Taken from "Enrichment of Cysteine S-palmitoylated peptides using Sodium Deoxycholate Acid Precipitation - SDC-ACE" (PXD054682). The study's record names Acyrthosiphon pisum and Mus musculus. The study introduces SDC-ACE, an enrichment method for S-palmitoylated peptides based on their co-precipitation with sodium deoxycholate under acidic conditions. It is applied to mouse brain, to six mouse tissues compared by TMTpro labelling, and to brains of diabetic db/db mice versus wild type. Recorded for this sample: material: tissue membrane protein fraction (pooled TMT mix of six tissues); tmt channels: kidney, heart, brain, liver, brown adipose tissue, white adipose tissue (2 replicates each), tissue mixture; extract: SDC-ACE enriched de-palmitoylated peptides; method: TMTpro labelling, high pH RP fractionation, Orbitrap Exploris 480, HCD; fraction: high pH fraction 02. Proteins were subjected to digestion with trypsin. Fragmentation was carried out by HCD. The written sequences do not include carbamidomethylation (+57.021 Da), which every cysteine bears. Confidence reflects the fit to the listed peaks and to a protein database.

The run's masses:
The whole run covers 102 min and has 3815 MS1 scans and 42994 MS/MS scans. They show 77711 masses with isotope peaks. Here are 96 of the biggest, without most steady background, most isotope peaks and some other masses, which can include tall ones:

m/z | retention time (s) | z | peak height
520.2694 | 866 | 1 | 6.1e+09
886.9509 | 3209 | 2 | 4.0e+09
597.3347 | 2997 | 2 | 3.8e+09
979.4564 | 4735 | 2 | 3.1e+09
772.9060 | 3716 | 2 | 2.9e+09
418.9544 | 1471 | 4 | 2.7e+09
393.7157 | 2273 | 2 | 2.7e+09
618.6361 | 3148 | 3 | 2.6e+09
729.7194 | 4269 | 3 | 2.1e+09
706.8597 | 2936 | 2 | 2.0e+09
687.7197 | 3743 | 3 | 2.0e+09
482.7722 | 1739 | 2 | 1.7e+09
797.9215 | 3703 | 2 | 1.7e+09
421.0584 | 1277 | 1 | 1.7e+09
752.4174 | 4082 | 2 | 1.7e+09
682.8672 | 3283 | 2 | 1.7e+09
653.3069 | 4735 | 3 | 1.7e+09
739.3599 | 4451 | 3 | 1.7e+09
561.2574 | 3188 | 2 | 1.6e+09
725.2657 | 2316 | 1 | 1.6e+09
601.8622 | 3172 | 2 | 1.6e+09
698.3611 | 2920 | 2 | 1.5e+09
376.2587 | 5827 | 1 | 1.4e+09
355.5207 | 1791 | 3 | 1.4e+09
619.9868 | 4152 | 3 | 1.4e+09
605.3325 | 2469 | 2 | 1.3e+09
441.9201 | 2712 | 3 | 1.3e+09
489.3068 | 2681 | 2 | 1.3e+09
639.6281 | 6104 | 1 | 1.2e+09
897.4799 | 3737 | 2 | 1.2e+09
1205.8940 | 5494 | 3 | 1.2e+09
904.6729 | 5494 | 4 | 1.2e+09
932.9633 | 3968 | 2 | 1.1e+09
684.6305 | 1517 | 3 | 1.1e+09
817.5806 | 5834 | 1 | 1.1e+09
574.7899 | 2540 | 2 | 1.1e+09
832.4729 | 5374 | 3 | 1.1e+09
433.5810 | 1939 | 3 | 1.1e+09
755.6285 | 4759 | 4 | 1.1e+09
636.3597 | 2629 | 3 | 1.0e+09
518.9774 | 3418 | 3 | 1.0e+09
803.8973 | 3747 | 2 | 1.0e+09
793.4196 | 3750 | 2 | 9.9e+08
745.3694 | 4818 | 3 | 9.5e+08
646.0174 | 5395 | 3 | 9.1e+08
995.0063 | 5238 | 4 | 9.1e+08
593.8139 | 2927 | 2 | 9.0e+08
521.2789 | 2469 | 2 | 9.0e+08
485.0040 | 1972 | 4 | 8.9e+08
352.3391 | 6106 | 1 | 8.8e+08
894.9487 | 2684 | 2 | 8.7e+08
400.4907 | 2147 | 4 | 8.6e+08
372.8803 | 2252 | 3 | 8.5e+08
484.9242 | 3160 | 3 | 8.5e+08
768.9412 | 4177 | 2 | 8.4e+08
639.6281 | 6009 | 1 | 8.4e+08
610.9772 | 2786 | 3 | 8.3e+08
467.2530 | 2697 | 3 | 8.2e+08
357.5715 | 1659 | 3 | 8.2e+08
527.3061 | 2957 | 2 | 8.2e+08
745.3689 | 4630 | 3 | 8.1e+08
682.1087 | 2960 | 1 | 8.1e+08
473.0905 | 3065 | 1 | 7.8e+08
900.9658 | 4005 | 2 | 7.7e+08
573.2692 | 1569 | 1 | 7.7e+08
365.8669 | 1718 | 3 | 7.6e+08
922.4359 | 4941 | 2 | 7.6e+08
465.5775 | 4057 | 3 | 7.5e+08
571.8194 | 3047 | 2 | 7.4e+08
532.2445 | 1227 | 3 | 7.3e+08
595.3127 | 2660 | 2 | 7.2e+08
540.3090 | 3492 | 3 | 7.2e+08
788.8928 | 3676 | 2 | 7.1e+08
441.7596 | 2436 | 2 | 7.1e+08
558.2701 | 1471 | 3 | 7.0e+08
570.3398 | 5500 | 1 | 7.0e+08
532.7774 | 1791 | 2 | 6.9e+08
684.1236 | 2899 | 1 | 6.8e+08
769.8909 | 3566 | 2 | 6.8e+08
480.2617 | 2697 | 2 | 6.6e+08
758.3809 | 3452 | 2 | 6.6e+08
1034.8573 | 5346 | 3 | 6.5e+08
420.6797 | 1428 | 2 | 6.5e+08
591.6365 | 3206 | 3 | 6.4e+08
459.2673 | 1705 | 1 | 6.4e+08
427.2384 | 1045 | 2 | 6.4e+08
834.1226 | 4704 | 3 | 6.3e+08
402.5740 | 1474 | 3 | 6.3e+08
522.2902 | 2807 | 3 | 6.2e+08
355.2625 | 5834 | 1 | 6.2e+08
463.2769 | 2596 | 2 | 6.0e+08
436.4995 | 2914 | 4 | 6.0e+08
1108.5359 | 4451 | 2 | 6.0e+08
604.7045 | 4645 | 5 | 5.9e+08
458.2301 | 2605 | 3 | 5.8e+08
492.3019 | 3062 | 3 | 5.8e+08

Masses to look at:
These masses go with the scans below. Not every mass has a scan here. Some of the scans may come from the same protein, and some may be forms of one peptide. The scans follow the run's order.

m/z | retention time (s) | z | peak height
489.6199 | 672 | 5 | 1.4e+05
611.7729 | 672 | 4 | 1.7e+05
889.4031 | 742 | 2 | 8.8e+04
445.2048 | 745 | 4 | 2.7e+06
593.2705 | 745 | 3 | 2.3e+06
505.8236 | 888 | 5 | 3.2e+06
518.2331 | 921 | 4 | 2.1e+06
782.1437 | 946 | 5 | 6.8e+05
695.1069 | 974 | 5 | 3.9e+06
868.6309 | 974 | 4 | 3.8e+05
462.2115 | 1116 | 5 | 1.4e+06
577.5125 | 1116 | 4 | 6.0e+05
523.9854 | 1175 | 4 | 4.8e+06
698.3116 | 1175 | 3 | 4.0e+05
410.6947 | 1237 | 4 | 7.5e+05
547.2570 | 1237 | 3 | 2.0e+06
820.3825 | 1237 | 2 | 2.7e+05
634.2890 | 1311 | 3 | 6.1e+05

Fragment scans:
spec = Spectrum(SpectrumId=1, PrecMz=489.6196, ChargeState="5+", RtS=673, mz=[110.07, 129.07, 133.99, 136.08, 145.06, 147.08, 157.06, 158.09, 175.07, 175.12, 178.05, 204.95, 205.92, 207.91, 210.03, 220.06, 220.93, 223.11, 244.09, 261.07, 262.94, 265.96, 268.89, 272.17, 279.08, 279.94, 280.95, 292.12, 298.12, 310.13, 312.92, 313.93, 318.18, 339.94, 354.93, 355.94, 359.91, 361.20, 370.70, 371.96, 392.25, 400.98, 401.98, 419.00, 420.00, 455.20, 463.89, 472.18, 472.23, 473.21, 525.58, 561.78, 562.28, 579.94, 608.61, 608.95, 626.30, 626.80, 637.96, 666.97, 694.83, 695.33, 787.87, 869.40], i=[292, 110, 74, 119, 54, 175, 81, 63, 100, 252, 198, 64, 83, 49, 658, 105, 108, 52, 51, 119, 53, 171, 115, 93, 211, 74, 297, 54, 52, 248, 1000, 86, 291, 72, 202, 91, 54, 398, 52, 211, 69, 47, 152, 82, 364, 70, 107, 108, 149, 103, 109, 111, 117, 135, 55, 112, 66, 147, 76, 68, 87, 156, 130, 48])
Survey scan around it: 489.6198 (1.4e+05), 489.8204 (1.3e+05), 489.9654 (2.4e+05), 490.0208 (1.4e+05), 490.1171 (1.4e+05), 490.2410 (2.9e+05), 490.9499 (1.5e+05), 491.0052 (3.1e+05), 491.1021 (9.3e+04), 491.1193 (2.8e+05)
Best hit: SSSGQSSSYGQHESASHHASGRGR 90%
Fragment ions: 110.07 -> imm. H, 136.08 -> imm. Y, 147.08 -> a(2), 157.06 -> b(2)-H2O, 158.09 -> y(1)-NH3, 175.07 -> b(2), 175.12 -> y(1), 244.09 -> b(3)-H2O, 370.70 -> y(7)++, 561.78 -> y(11)++, 562.28 -> y(11)++ iso1, 608.61 -> y(17)+++, 608.95 -> y(17)+++ iso1, 626.30 -> y(12)++, 694.83 -> y(13)++

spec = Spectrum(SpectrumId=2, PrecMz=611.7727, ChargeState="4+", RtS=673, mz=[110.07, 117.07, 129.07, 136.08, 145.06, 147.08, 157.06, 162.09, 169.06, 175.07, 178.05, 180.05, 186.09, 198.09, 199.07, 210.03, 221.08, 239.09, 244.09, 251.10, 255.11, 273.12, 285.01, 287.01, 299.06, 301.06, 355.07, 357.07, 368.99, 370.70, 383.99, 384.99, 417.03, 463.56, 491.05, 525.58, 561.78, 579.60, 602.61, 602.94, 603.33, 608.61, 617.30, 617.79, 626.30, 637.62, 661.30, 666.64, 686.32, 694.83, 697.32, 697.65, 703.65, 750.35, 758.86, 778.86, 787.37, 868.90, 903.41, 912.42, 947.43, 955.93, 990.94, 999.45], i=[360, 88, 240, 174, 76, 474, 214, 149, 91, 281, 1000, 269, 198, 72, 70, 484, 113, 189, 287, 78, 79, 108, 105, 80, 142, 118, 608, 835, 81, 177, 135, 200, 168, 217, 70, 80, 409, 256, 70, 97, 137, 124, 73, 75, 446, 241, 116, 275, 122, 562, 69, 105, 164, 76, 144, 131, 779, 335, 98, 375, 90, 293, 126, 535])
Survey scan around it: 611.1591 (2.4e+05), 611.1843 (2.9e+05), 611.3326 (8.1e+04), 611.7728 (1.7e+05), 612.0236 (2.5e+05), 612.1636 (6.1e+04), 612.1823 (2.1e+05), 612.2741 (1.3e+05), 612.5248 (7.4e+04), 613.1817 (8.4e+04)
The same neutral mass as scan 1, at another charge and at about the same time. Shared peaks include that scan's b(2), y(7)++, y(11)++, y(12)++, y(13)++ and y(17)+++.
Best hit: SSSGQSSSYGQHESASHHASGRGR 99%
Fragment ions: 110.07 -> imm. H, 117.07 -> SG-CO internal, 136.08 -> imm. Y, 145.06 -> SG internal, 147.08 -> a(2), 157.06 -> b(2)-H2O, 175.07 -> b(2), 186.09 -> GQ internal, 244.09 -> b(3)-H2O, 251.10 -> SY internal, 255.11 -> SGQ-H2O internal, 273.12 -> SGQ internal, 370.70 -> y(7)++, 463.56 -> y(13)+++, 561.78 -> y(11)++, 579.60 -> y(16)+++, 603.33 -> y(6), 608.61 -> y(17)+++, 617.30 -> y(12)-H2O++, 617.79 -> y(12)-NH3++, 626.30 -> y(12)++, 637.62 -> y(18)+++, 666.64 -> y(19)+++, 686.32 -> y(13)-NH3++, 694.83 -> y(13)++, 750.35 -> y(14)-NH3++, 758.86 -> y(14)++, 778.86 -> y(15)-NH3++, 787.37 -> y(15)++, 868.90 -> y(16)++, 903.41 -> y(17)-H2O++, 912.42 -> y(17)++, 947.43 -> y(18)-NH3++, 955.93 -> y(18)++, 990.94 -> y(19)-NH3++, 999.45 -> y(19)++

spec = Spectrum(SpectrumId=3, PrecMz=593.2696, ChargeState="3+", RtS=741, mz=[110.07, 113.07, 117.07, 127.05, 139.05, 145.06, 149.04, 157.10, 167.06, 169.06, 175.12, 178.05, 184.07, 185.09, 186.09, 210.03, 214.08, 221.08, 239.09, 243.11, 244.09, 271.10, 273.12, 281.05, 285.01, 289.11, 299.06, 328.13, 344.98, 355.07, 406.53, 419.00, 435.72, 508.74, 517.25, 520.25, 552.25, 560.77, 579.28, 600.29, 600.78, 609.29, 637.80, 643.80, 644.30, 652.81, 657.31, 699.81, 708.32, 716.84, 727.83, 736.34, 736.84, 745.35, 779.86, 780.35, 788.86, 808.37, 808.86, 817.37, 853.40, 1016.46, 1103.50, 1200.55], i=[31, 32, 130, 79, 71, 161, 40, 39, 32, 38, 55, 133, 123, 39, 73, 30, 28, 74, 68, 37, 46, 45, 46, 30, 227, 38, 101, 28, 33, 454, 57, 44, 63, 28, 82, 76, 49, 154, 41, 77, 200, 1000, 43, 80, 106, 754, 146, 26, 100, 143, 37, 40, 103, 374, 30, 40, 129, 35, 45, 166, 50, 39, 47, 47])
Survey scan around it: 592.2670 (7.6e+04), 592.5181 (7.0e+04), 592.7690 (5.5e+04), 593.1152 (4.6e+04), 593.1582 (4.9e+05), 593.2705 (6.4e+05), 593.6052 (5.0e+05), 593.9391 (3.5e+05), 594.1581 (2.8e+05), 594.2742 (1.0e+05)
Best hit: GSGSGQSPSYGRHGSGSGR 99%
Fragment ions: 110.07 -> imm. H, 117.07 -> a(2), 127.05 -> b(2)-H2O, 145.06 -> b(2), 157.10 -> SP-CO internal, 175.12 -> y(1), 184.07 -> b(3)-H2O, 185.09 -> SP internal, 186.09 -> GQ internal, 271.10 -> b(4)-H2O, 273.12 -> SGQ internal, 289.11 -> b(4), 328.13 -> b(5)-H2O, 435.72 -> y(9)++, 508.74 -> y(10)-NH3++, 517.25 -> y(10)++, 520.25 -> y(6), 560.77 -> y(11)++, 600.29 -> y(12)-H2O++, 600.78 -> y(12)-NH3++, 609.29 -> y(12)++, 643.80 -> y(13)-H2O++, 644.30 -> y(13)-NH3++, 652.81 -> y(13)++, 657.31 -> y(7), 708.32 -> y(14)-NH3++, 716.84 -> y(14)++, 736.34 -> y(15)-H2O++, 736.84 -> y(15)-NH3++, 745.35 -> y(15)++, 779.86 -> y(16)-H2O++, 780.35 -> y(16)-NH3++, 788.86 -> y(16)++, 808.37 -> y(17)-H2O++, 808.86 -> y(17)-NH3++, 817.37 -> y(17)++, 853.40 -> y(9)-NH3, 1016.46 -> y(10)-NH3, 1103.50 -> b(12)-H2O, 1200.55 -> y(12)-NH3

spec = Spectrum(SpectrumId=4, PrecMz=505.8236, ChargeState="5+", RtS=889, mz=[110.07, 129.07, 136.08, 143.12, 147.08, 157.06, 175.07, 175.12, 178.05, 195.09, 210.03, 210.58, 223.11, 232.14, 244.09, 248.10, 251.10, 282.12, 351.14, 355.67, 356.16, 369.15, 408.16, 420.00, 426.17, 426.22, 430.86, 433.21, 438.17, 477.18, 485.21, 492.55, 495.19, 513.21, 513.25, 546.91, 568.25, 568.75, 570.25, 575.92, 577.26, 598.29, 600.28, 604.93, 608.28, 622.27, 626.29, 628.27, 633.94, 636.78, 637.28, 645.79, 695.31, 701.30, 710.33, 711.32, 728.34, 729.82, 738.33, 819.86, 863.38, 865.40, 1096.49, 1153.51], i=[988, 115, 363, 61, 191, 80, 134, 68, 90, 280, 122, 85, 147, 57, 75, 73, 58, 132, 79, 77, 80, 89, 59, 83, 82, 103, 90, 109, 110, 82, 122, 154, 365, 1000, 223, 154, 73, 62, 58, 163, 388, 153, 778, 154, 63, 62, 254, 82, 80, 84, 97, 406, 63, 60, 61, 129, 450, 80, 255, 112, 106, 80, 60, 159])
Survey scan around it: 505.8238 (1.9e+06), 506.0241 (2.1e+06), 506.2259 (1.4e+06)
Best hit: HGSSSGLSSSYGQHGSGSHQSSGHGR 99%
Fragment ions: 110.07 -> imm. H, 136.08 -> imm. Y, 147.08 -> SS-CO internal, 157.06 -> SS-H2O internal, 175.07 -> SS internal, 175.12 -> y(1), 195.09 -> b(2), 223.11 -> SY-CO internal, 232.14 -> y(2), 248.10 -> b(6)-H2O++, 251.10 -> SY internal, 282.12 -> b(3), 351.14 -> b(4)-H2O, 355.67 -> y(7)-H2O++, 356.16 -> y(7)-NH3++, 369.15 -> b(4), 426.22 -> y(4), 430.86 -> y(13)+++, 433.21 -> y(8)++, 438.17 -> b(5)-H2O, 485.21 -> a(6), 492.55 -> y(15)+++, 495.19 -> b(6)-H2O, 513.21 -> b(6), 513.25 -> y(5), 546.91 -> y(16)+++, 568.25 -> y(12)-H2O++, 568.75 -> y(12)-NH3++, 575.92 -> y(17)+++, 577.26 -> y(12)++, 598.29 -> a(7), 600.28 -> y(6), 604.93 -> y(18)+++, 608.28 -> b(7)-H2O, 626.29 -> b(7), 633.94 -> y(19)+++, 636.78 -> y(13)-H2O++, 637.28 -> y(13)-NH3++, 645.79 -> y(13)++, 695.31 -> b(8)-H2O, 701.30 -> y(14)-NH3++, 710.33 -> y(7)-H2O, 711.32 -> y(7)-NH3, 728.34 -> y(7), 729.82 -> y(15)-NH3++, 738.33 -> y(15)++, 819.86 -> y(16)++, 863.38 -> y(17)++, 865.40 -> y(8), 1096.49 -> y(11), 1153.51 -> y(12)

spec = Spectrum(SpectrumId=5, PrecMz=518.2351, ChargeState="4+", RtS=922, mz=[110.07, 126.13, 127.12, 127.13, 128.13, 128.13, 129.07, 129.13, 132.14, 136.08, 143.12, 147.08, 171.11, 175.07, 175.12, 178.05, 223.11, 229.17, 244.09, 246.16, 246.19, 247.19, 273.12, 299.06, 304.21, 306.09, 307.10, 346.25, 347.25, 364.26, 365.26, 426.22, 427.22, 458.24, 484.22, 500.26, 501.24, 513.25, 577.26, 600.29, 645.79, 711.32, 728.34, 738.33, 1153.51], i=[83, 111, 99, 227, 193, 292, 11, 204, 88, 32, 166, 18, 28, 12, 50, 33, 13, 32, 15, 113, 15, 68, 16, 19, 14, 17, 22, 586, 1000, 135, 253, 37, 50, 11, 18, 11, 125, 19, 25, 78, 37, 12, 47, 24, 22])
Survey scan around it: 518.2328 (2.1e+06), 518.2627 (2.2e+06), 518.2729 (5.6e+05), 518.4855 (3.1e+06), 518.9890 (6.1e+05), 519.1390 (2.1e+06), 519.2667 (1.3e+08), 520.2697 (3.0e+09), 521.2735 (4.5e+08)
Compared with scan 4, the neutral mass is about 455.17 Da lighter. Shared peaks include that scan's y(4), y(5), y(6), y(7), y(12), y(12)++, y(13)++ and y(15)++. Shifted by that mass: scan 4's b(7) to 171.11 (b(2) here).
Best hit: GLSSSYGQHGSGSHQSSGHGR 90%
Fragment ions: 110.07 -> imm. H, 136.08 -> imm. Y, 143.12 -> a(2), 171.11 -> b(2), 175.12 -> y(1), 426.22 -> y(4), 513.25 -> y(5), 577.26 -> y(12)++, 600.29 -> y(6), 645.79 -> y(13)++, 711.32 -> y(7)-NH3, 728.34 -> y(7), 738.33 -> y(15)++, 1153.51 -> y(12)

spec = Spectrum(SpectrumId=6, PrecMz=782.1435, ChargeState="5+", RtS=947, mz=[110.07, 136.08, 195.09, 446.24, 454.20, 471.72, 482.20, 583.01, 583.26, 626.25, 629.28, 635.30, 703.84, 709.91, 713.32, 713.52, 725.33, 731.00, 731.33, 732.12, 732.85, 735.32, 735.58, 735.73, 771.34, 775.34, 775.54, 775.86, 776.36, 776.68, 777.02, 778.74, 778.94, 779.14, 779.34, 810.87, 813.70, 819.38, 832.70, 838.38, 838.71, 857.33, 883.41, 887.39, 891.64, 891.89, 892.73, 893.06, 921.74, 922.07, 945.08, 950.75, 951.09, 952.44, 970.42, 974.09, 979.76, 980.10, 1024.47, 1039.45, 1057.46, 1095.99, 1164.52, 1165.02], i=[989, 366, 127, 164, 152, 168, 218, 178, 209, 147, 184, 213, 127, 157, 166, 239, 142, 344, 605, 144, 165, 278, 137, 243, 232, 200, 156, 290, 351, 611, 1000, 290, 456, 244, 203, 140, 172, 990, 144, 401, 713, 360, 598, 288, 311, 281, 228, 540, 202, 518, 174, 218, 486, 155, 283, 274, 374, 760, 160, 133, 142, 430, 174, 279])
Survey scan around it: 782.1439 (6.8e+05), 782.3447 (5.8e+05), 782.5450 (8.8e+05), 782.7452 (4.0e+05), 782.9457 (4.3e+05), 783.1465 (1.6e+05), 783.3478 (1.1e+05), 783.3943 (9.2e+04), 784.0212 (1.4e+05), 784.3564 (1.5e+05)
Best hit: SEQHGSSSGLSSSYGQHGSGSHQSSGHGRQGSGSGHSPSR 90%
Fragment ions: 110.07 -> imm. H, 136.08 -> imm. Y, 195.09 -> HG internal, 446.24 -> y(4), 454.20 -> a(4), 482.20 -> b(4), 626.25 -> b(6), 635.30 -> y(13)++, 703.84 -> y(14)++, 731.00 -> y(23)+++, 731.33 -> y(23)+++ iso1, 775.86 -> y(16)++, 776.36 -> y(16)++ iso1, 776.68 -> y(24)+++, 777.02 -> y(24)+++ iso1, 778.74 -> parent-NH3^5, 778.94 -> parent-NH3^5 iso1, 779.14 -> parent-NH3^5 iso2, 779.34 -> parent-NH3^5 iso3, 810.87 -> y(17)-NH3++, 819.38 -> y(17)++, 838.38 -> y(26)+++, 838.71 -> y(26)+++ iso1, 883.41 -> y(18)++, 892.73 -> y(27)+++, 893.06 -> y(27)+++ iso1, 921.74 -> y(28)+++, 922.07 -> y(28)+++ iso1, 950.75 -> y(29)+++, 951.09 -> y(29)+++ iso1, 970.42 -> b(10), 979.76 -> y(30)+++, 980.10 -> y(30)+++ iso1, 1039.45 -> b(11)-H2O, 1057.46 -> b(11), 1095.99 -> y(23)++, 1164.52 -> y(24)++, 1165.02 -> y(24)++ iso1

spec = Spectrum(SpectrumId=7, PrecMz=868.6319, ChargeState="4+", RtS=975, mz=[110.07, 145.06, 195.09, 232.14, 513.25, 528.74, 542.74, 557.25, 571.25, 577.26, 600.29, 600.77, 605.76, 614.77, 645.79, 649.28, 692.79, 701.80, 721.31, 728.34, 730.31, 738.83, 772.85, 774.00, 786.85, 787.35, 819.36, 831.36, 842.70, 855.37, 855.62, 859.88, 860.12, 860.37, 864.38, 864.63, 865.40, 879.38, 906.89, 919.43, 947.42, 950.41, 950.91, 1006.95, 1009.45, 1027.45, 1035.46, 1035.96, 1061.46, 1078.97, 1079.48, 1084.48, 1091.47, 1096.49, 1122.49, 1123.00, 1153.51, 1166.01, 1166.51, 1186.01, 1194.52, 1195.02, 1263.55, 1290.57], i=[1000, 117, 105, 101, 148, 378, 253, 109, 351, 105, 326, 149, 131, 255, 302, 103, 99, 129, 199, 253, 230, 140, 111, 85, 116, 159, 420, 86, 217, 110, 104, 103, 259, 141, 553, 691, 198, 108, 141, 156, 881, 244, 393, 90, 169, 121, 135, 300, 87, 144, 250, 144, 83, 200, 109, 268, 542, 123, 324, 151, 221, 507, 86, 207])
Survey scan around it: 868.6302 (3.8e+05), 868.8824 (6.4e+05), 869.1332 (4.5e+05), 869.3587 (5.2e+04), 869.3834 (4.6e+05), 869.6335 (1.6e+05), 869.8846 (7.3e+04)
Against scan 4, this peptide measures about 946.42 Da heavier. Recurring here: scan 4's y(5), y(6), y(7), y(8), y(11), y(12), y(12)++ and y(13)++.
Best hit: SGQSSRSEQHGSSSGLSSSYGQHGSGSHQSSGHGR 99%
Fragment ions: 110.07 -> imm. H, 145.06 -> b(2), 195.09 -> HG internal, 232.14 -> y(2), 513.25 -> y(5), 542.74 -> b(10)++, 571.25 -> b(11)++, 577.26 -> y(12)++, 600.29 -> y(6), 605.76 -> b(12)-H2O++, 614.77 -> b(12)++, 645.79 -> y(13)++, 649.28 -> b(13)-H2O++, 692.79 -> b(14)-H2O++, 701.80 -> b(14)++, 721.31 -> b(15)-H2O++, 728.34 -> y(7), 730.31 -> b(15)++, 786.85 -> b(16)++, 787.35 -> b(16)++ iso1, 819.36 -> b(8), 864.38 -> parent-NH3++++, 864.63 -> parent-NH3++++ iso1, 865.40 -> y(8), 906.89 -> y(18)++, 919.43 -> a(9), 947.42 -> b(9), 950.41 -> y(19)++, 950.91 -> y(19)++ iso1, 1006.95 -> y(20)++, 1009.45 -> y(10), 1027.45 -> b(21)++, 1035.46 -> y(21)++, 1035.96 -> y(21)++ iso1, 1078.97 -> y(22)++, 1079.48 -> y(22)++ iso1, 1084.48 -> b(10), 1091.47 -> b(22)++, 1096.49 -> y(11), 1122.49 -> y(23)++, 1123.00 -> y(23)++ iso1, 1153.51 -> y(12), 1166.01 -> y(24)++, 1166.51 -> y(24)++ iso1, 1186.01 -> y(25)-NH3++, 1194.52 -> y(25)++, 1195.02 -> y(25)++ iso1, 1290.57 -> y(13)

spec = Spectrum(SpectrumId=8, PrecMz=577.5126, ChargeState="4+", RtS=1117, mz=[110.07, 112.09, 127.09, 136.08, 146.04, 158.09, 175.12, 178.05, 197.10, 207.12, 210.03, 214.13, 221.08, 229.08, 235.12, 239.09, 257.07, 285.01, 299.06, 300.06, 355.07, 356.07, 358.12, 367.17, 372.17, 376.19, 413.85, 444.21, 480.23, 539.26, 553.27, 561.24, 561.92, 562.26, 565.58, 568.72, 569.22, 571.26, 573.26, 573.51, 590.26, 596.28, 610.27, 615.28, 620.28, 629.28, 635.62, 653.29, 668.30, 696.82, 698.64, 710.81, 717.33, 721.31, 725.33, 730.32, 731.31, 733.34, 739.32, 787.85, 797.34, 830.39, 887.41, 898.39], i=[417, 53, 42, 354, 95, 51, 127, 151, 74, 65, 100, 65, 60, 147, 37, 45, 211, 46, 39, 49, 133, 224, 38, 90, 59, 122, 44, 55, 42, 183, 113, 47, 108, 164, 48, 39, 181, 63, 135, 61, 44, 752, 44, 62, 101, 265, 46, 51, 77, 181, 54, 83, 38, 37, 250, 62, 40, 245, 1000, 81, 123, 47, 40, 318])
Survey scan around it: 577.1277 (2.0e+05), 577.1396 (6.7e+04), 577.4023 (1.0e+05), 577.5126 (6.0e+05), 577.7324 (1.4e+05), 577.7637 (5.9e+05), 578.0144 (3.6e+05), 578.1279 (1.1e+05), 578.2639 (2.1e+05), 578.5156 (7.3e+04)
Best hit: GRHESGSRQ(+0.98)SSSYGPHGYGSGR 85%
Fragment ions: 110.07 -> imm. H, 112.09 -> imm. R-NH3, 136.08 -> imm. Y, 158.09 -> y(1)-NH3, 175.12 -> y(1), 197.10 -> b(2)-NH3, 207.12 -> PH-CO internal, 214.13 -> b(2), 235.12 -> PH internal, 367.17 -> y(7)++, 376.19 -> y(4), 444.21 -> y(9)++, 480.23 -> b(4), 539.26 -> y(5), 561.92 -> y(16)+++, 562.26 -> y(16)+++ iso1, 571.26 -> b(16)+++, 573.26 -> parent-NH3++++, 573.51 -> parent-NH3++++ iso1, 590.26 -> b(17)+++, 596.28 -> y(6), 620.28 -> b(12)-H2O++, 629.28 -> b(12)++, 698.64 -> y(20)+++, 710.81 -> b(13)++, 730.32 -> b(14)-H2O++, 733.34 -> y(7), 739.32 -> b(14)++, 787.85 -> b(15)++, 830.39 -> y(8), 887.41 -> y(9)

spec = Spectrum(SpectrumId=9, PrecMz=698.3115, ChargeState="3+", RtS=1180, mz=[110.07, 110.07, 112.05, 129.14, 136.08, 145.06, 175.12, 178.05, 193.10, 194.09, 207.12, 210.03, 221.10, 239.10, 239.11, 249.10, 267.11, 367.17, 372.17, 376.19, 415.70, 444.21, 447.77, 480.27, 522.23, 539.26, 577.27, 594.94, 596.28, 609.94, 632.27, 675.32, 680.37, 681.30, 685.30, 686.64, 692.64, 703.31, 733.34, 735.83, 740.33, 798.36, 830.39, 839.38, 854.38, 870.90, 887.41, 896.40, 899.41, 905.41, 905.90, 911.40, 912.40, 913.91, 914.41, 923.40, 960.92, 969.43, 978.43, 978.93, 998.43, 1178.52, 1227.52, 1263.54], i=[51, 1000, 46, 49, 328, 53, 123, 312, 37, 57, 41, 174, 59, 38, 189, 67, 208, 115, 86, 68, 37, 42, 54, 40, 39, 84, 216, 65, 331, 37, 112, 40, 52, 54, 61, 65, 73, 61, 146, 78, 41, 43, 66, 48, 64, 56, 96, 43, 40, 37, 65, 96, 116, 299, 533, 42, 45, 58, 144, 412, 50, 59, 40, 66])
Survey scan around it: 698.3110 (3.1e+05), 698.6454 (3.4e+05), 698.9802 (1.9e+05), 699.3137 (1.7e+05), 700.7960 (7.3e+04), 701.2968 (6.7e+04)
Relative to scan 8, this peptide measures about 214.11 Da lighter. The peaks in common include scan 8's y(4), y(5), y(6), y(7), y(7)++, y(8), y(9) and y(9)++. Shifted by that mass, divided by the ion's charge: scan 8's b(12)++ to 522.23 (b(10)++ here), b(14)++ to 632.27 (b(12)++ here).
Best hit: HESGSRQSSSYGPHGYGSGR 99%
Fragment ions: 110.07 -> imm. H, 136.08 -> imm. Y, 145.06 -> SG internal, 175.12 -> y(1), 239.11 -> a(2), 249.10 -> b(2)-H2O, 267.11 -> b(2), 367.17 -> y(7)++, 376.19 -> y(4), 415.70 -> y(8)++, 444.21 -> y(9)++, 522.23 -> b(10)++, 539.26 -> y(5), 596.28 -> y(6), 632.27 -> b(12)++, 692.64 -> parent-NH3+++, 733.34 -> y(7), 830.39 -> y(8), 887.41 -> y(9), 905.41 -> y(18)-NH3++, 905.90 -> y(18)-NH3++ iso1, 913.91 -> y(18)++, 914.41 -> y(18)++ iso1, 969.43 -> y(19)-H2O++, 978.43 -> y(19)++, 1263.54 -> b(12)

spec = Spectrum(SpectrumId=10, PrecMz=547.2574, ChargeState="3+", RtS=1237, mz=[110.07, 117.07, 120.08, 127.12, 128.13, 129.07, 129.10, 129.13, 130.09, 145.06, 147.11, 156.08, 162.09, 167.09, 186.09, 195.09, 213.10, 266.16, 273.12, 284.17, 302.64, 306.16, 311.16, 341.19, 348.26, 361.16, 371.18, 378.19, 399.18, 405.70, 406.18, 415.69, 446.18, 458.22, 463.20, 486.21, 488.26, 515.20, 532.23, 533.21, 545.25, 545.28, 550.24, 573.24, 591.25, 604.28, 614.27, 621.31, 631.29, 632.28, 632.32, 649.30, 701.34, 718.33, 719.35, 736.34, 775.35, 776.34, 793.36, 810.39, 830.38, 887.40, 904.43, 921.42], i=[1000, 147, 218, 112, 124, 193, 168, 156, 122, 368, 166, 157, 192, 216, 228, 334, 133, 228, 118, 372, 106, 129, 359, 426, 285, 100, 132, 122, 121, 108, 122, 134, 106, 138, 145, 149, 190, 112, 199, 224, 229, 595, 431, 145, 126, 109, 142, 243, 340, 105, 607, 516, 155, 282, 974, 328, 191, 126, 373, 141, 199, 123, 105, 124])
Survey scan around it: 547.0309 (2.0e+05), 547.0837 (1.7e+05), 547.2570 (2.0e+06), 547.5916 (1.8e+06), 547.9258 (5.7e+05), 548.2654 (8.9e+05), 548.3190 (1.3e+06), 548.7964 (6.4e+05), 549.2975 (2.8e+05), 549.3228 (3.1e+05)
Best hit: NGPHGSVSGQSSGFGHK 99%
Fragment ions: 110.07 -> imm. H, 117.07 -> GS-CO internal, 120.08 -> imm. F, 129.10 -> y(1)-H2O, 130.09 -> y(1)-NH3, 145.06 -> GS internal, 147.11 -> y(1), 167.09 -> HG-CO internal, 186.09 -> GQ internal, 195.09 -> HG internal, 266.16 -> y(2)-H2O, 273.12 -> SGQ internal, 284.17 -> y(2), 341.19 -> y(3), 378.19 -> a(4), 399.18 -> GFGH internal, 406.18 -> b(4), 415.69 -> y(8)-NH3++, 446.18 -> b(5)-NH3, 463.20 -> b(5), 488.26 -> y(4), 532.23 -> b(6)-H2O, 533.21 -> b(6)-NH3, 545.28 -> y(5), 550.24 -> b(6), 621.31 -> a(7), 631.29 -> b(7)-H2O, 632.28 -> b(7)-NH3, 632.32 -> y(6), 649.30 -> b(7), 701.34 -> y(7)-H2O, 718.33 -> b(8)-H2O, 719.35 -> y(7), 736.34 -> b(8), 775.35 -> b(9)-H2O, 776.34 -> b(9)-NH3, 793.36 -> b(9), 830.38 -> y(8)-NH3, 887.40 -> y(9)-NH3, 904.43 -> y(9), 921.42 -> b(10)

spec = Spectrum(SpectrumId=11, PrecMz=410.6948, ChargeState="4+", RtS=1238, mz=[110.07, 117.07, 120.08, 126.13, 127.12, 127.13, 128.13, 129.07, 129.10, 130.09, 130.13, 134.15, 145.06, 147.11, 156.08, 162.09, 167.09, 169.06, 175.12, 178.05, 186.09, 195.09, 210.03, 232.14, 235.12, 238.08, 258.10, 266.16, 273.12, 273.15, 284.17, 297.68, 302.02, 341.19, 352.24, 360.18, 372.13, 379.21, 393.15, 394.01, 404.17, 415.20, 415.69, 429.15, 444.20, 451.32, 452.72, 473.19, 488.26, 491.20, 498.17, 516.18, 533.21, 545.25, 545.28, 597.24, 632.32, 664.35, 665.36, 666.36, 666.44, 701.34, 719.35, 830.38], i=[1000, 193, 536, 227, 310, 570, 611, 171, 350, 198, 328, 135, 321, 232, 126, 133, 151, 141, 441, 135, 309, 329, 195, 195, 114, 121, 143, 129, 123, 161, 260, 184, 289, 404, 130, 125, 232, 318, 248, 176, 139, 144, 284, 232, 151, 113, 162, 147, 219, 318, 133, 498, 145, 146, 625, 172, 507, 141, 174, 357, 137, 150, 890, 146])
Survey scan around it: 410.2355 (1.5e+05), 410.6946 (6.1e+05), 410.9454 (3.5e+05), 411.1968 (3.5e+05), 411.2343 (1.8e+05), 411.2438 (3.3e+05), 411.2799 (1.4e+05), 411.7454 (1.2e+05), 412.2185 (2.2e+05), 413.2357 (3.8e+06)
The same neutral mass as scan 10, at another charge and at about the same time. The peaks in common include scan 10's y(1), y(2), y(3), y(4), y(5), y(6) and y(7).
Best hit: NGPHGSVSGQSSGFGHK 99%
Fragment ions: 110.07 -> imm. H, 120.08 -> imm. F, 129.10 -> y(1)-H2O, 130.09 -> y(1)-NH3, 147.11 -> y(1), 266.16 -> y(2)-H2O, 273.12 -> SGQ internal, 273.15 -> y(5)++, 284.17 -> y(2), 341.19 -> y(3), 360.18 -> y(7)++, 415.20 -> y(8)-H2O++, 415.69 -> y(8)-NH3++, 444.20 -> y(9)-NH3++, 452.72 -> y(9)++, 488.26 -> y(4), 533.21 -> b(6)-NH3, 545.28 -> y(5), 632.32 -> y(6), 701.34 -> y(7)-H2O, 719.35 -> y(7), 830.38 -> y(8)-NH3

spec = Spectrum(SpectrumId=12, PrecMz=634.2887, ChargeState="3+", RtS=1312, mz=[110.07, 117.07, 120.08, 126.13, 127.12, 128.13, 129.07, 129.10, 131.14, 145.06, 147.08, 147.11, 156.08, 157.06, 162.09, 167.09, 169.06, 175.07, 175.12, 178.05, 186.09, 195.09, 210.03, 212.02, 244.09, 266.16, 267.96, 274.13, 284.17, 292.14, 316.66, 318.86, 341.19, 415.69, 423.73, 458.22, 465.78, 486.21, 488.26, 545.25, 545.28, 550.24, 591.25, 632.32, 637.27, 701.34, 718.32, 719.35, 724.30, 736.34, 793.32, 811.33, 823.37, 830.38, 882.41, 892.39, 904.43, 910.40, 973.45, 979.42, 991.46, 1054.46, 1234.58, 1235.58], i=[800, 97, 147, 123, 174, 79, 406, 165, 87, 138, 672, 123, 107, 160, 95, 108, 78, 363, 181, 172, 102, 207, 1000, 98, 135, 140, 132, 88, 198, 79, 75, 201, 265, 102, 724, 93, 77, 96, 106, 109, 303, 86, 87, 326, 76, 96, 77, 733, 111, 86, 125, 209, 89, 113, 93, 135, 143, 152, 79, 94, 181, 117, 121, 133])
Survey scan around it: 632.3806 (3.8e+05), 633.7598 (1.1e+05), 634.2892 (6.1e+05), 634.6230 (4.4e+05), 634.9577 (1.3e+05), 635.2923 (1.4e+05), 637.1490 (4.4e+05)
Against scan 10, the neutral mass is about 261.09 Da heavier. Shared peaks include that scan's y(1), y(2), y(3), y(4), y(5), y(6), y(7) and y(9). Moved by the same mass: scan 10's b(5) to 724.30 (b(8) here), b(6) to 811.33 (b(9) here), b(7) to 910.40 (b(10) here), b(9) to 1054.46 (b(12) here).
Best hit: SSSNGPHGSVSGQSSGFGHK 99%
Fragment ions: 110.07 -> imm. H, 117.07 -> GS-CO internal, 120.08 -> imm. F, 129.10 -> y(1)-H2O, 145.06 -> GS internal, 147.08 -> a(2), 147.11 -> y(1), 157.06 -> b(2)-H2O, 167.09 -> HG-CO internal, 175.07 -> b(2), 186.09 -> GQ internal, 195.09 -> HG internal, 244.09 -> b(3)-H2O, 266.16 -> y(2)-H2O, 284.17 -> y(2), 292.14 -> GPH internal, 316.66 -> y(6)++, 341.19 -> y(3), 415.69 -> y(8)-NH3++, 488.26 -> y(4), 545.28 -> y(5), 632.32 -> y(6), 701.34 -> y(7)-H2O, 719.35 -> y(7), 724.30 -> b(8), 793.32 -> b(9)-H2O, 811.33 -> b(9), 830.38 -> y(8)-NH3, 882.41 -> a(10), 892.39 -> b(10)-H2O, 904.43 -> y(9), 910.40 -> b(10), 973.45 -> y(10)-H2O, 979.42 -> b(11)-H2O, 991.46 -> y(10), 1054.46 -> b(12), 1234.58 -> y(13), 1235.58 -> y(13) iso1

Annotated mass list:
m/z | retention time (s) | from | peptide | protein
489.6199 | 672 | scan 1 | SSSGQSSSYGQHESASHHASGRGR | HRNR of Homo sapiens, a contaminant
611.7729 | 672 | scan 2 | SSSGQSSSYGQHESASHHASGRGR | HRNR of Homo sapiens, a contaminant
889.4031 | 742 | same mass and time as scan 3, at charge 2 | GSGSGQSPSYGRHGSGSGR | HRNR of Homo sapiens, a contaminant
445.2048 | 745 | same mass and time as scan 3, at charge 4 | GSGSGQSPSYGRHGSGSGR | HRNR of Homo sapiens, a contaminant
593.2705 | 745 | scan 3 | GSGSGQSPSYGRHGSGSGR | HRNR of Homo sapiens, a contaminant
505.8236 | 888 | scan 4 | HGSSSGLSSSYGQHGSGSHQSSGHGR | HRNR of Homo sapiens, a contaminant
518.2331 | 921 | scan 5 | GLSSSYGQHGSGSHQSSGHGR | HRNR of Homo sapiens, a contaminant
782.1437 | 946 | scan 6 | SEQHGSSSGLSSSYGQHGSGSHQSSGHGRQGSGSGHSPSR | HRNR of Homo sapiens, a contaminant
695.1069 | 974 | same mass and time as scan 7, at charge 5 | SGQSSRSEQHGSSSGLSSSYGQHGSGSHQSSGHGR | HRNR of Homo sapiens, a contaminant
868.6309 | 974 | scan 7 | SGQSSRSEQHGSSSGLSSSYGQHGSGSHQSSGHGR | HRNR of Homo sapiens, a contaminant
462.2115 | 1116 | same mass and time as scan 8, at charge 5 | GRHESGSRQ(+0.98)SSSYGPHGYGSGR | HRNR of Homo sapiens, a contaminant
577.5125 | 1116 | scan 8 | GRHESGSRQ(+0.98)SSSYGPHGYGSGR | HRNR of Homo sapiens, a contaminant
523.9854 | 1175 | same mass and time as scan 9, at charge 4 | HESGSRQSSSYGPHGYGSGR | HRNR of Homo sapiens, a contaminant
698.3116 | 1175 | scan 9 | HESGSRQSSSYGPHGYGSGR | HRNR of Homo sapiens, a contaminant
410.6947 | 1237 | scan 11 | NGPHGSVSGQSSGFGHK | HRNR of Homo sapiens, a contaminant
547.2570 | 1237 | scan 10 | NGPHGSVSGQSSGFGHK | HRNR of Homo sapiens, a contaminant
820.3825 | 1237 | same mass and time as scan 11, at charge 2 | NGPHGSVSGQSSGFGHK | HRNR of Homo sapiens, a contaminant
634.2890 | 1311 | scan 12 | SSSNGPHGSVSGQSSGFGHK | HRNR of Homo sapiens, a contaminant

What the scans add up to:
- Scans 1, 2, 3, 4, 5, 6, 7, 8, 9, 10, 11 and 12: 10 peptides of Hornerin (HRNR, Q86YZ3, Homo sapiens), a common contaminant. These scans cover residues 546-567, 685-704, 733-778, 859-882 and 897-915 of its 2850 residues.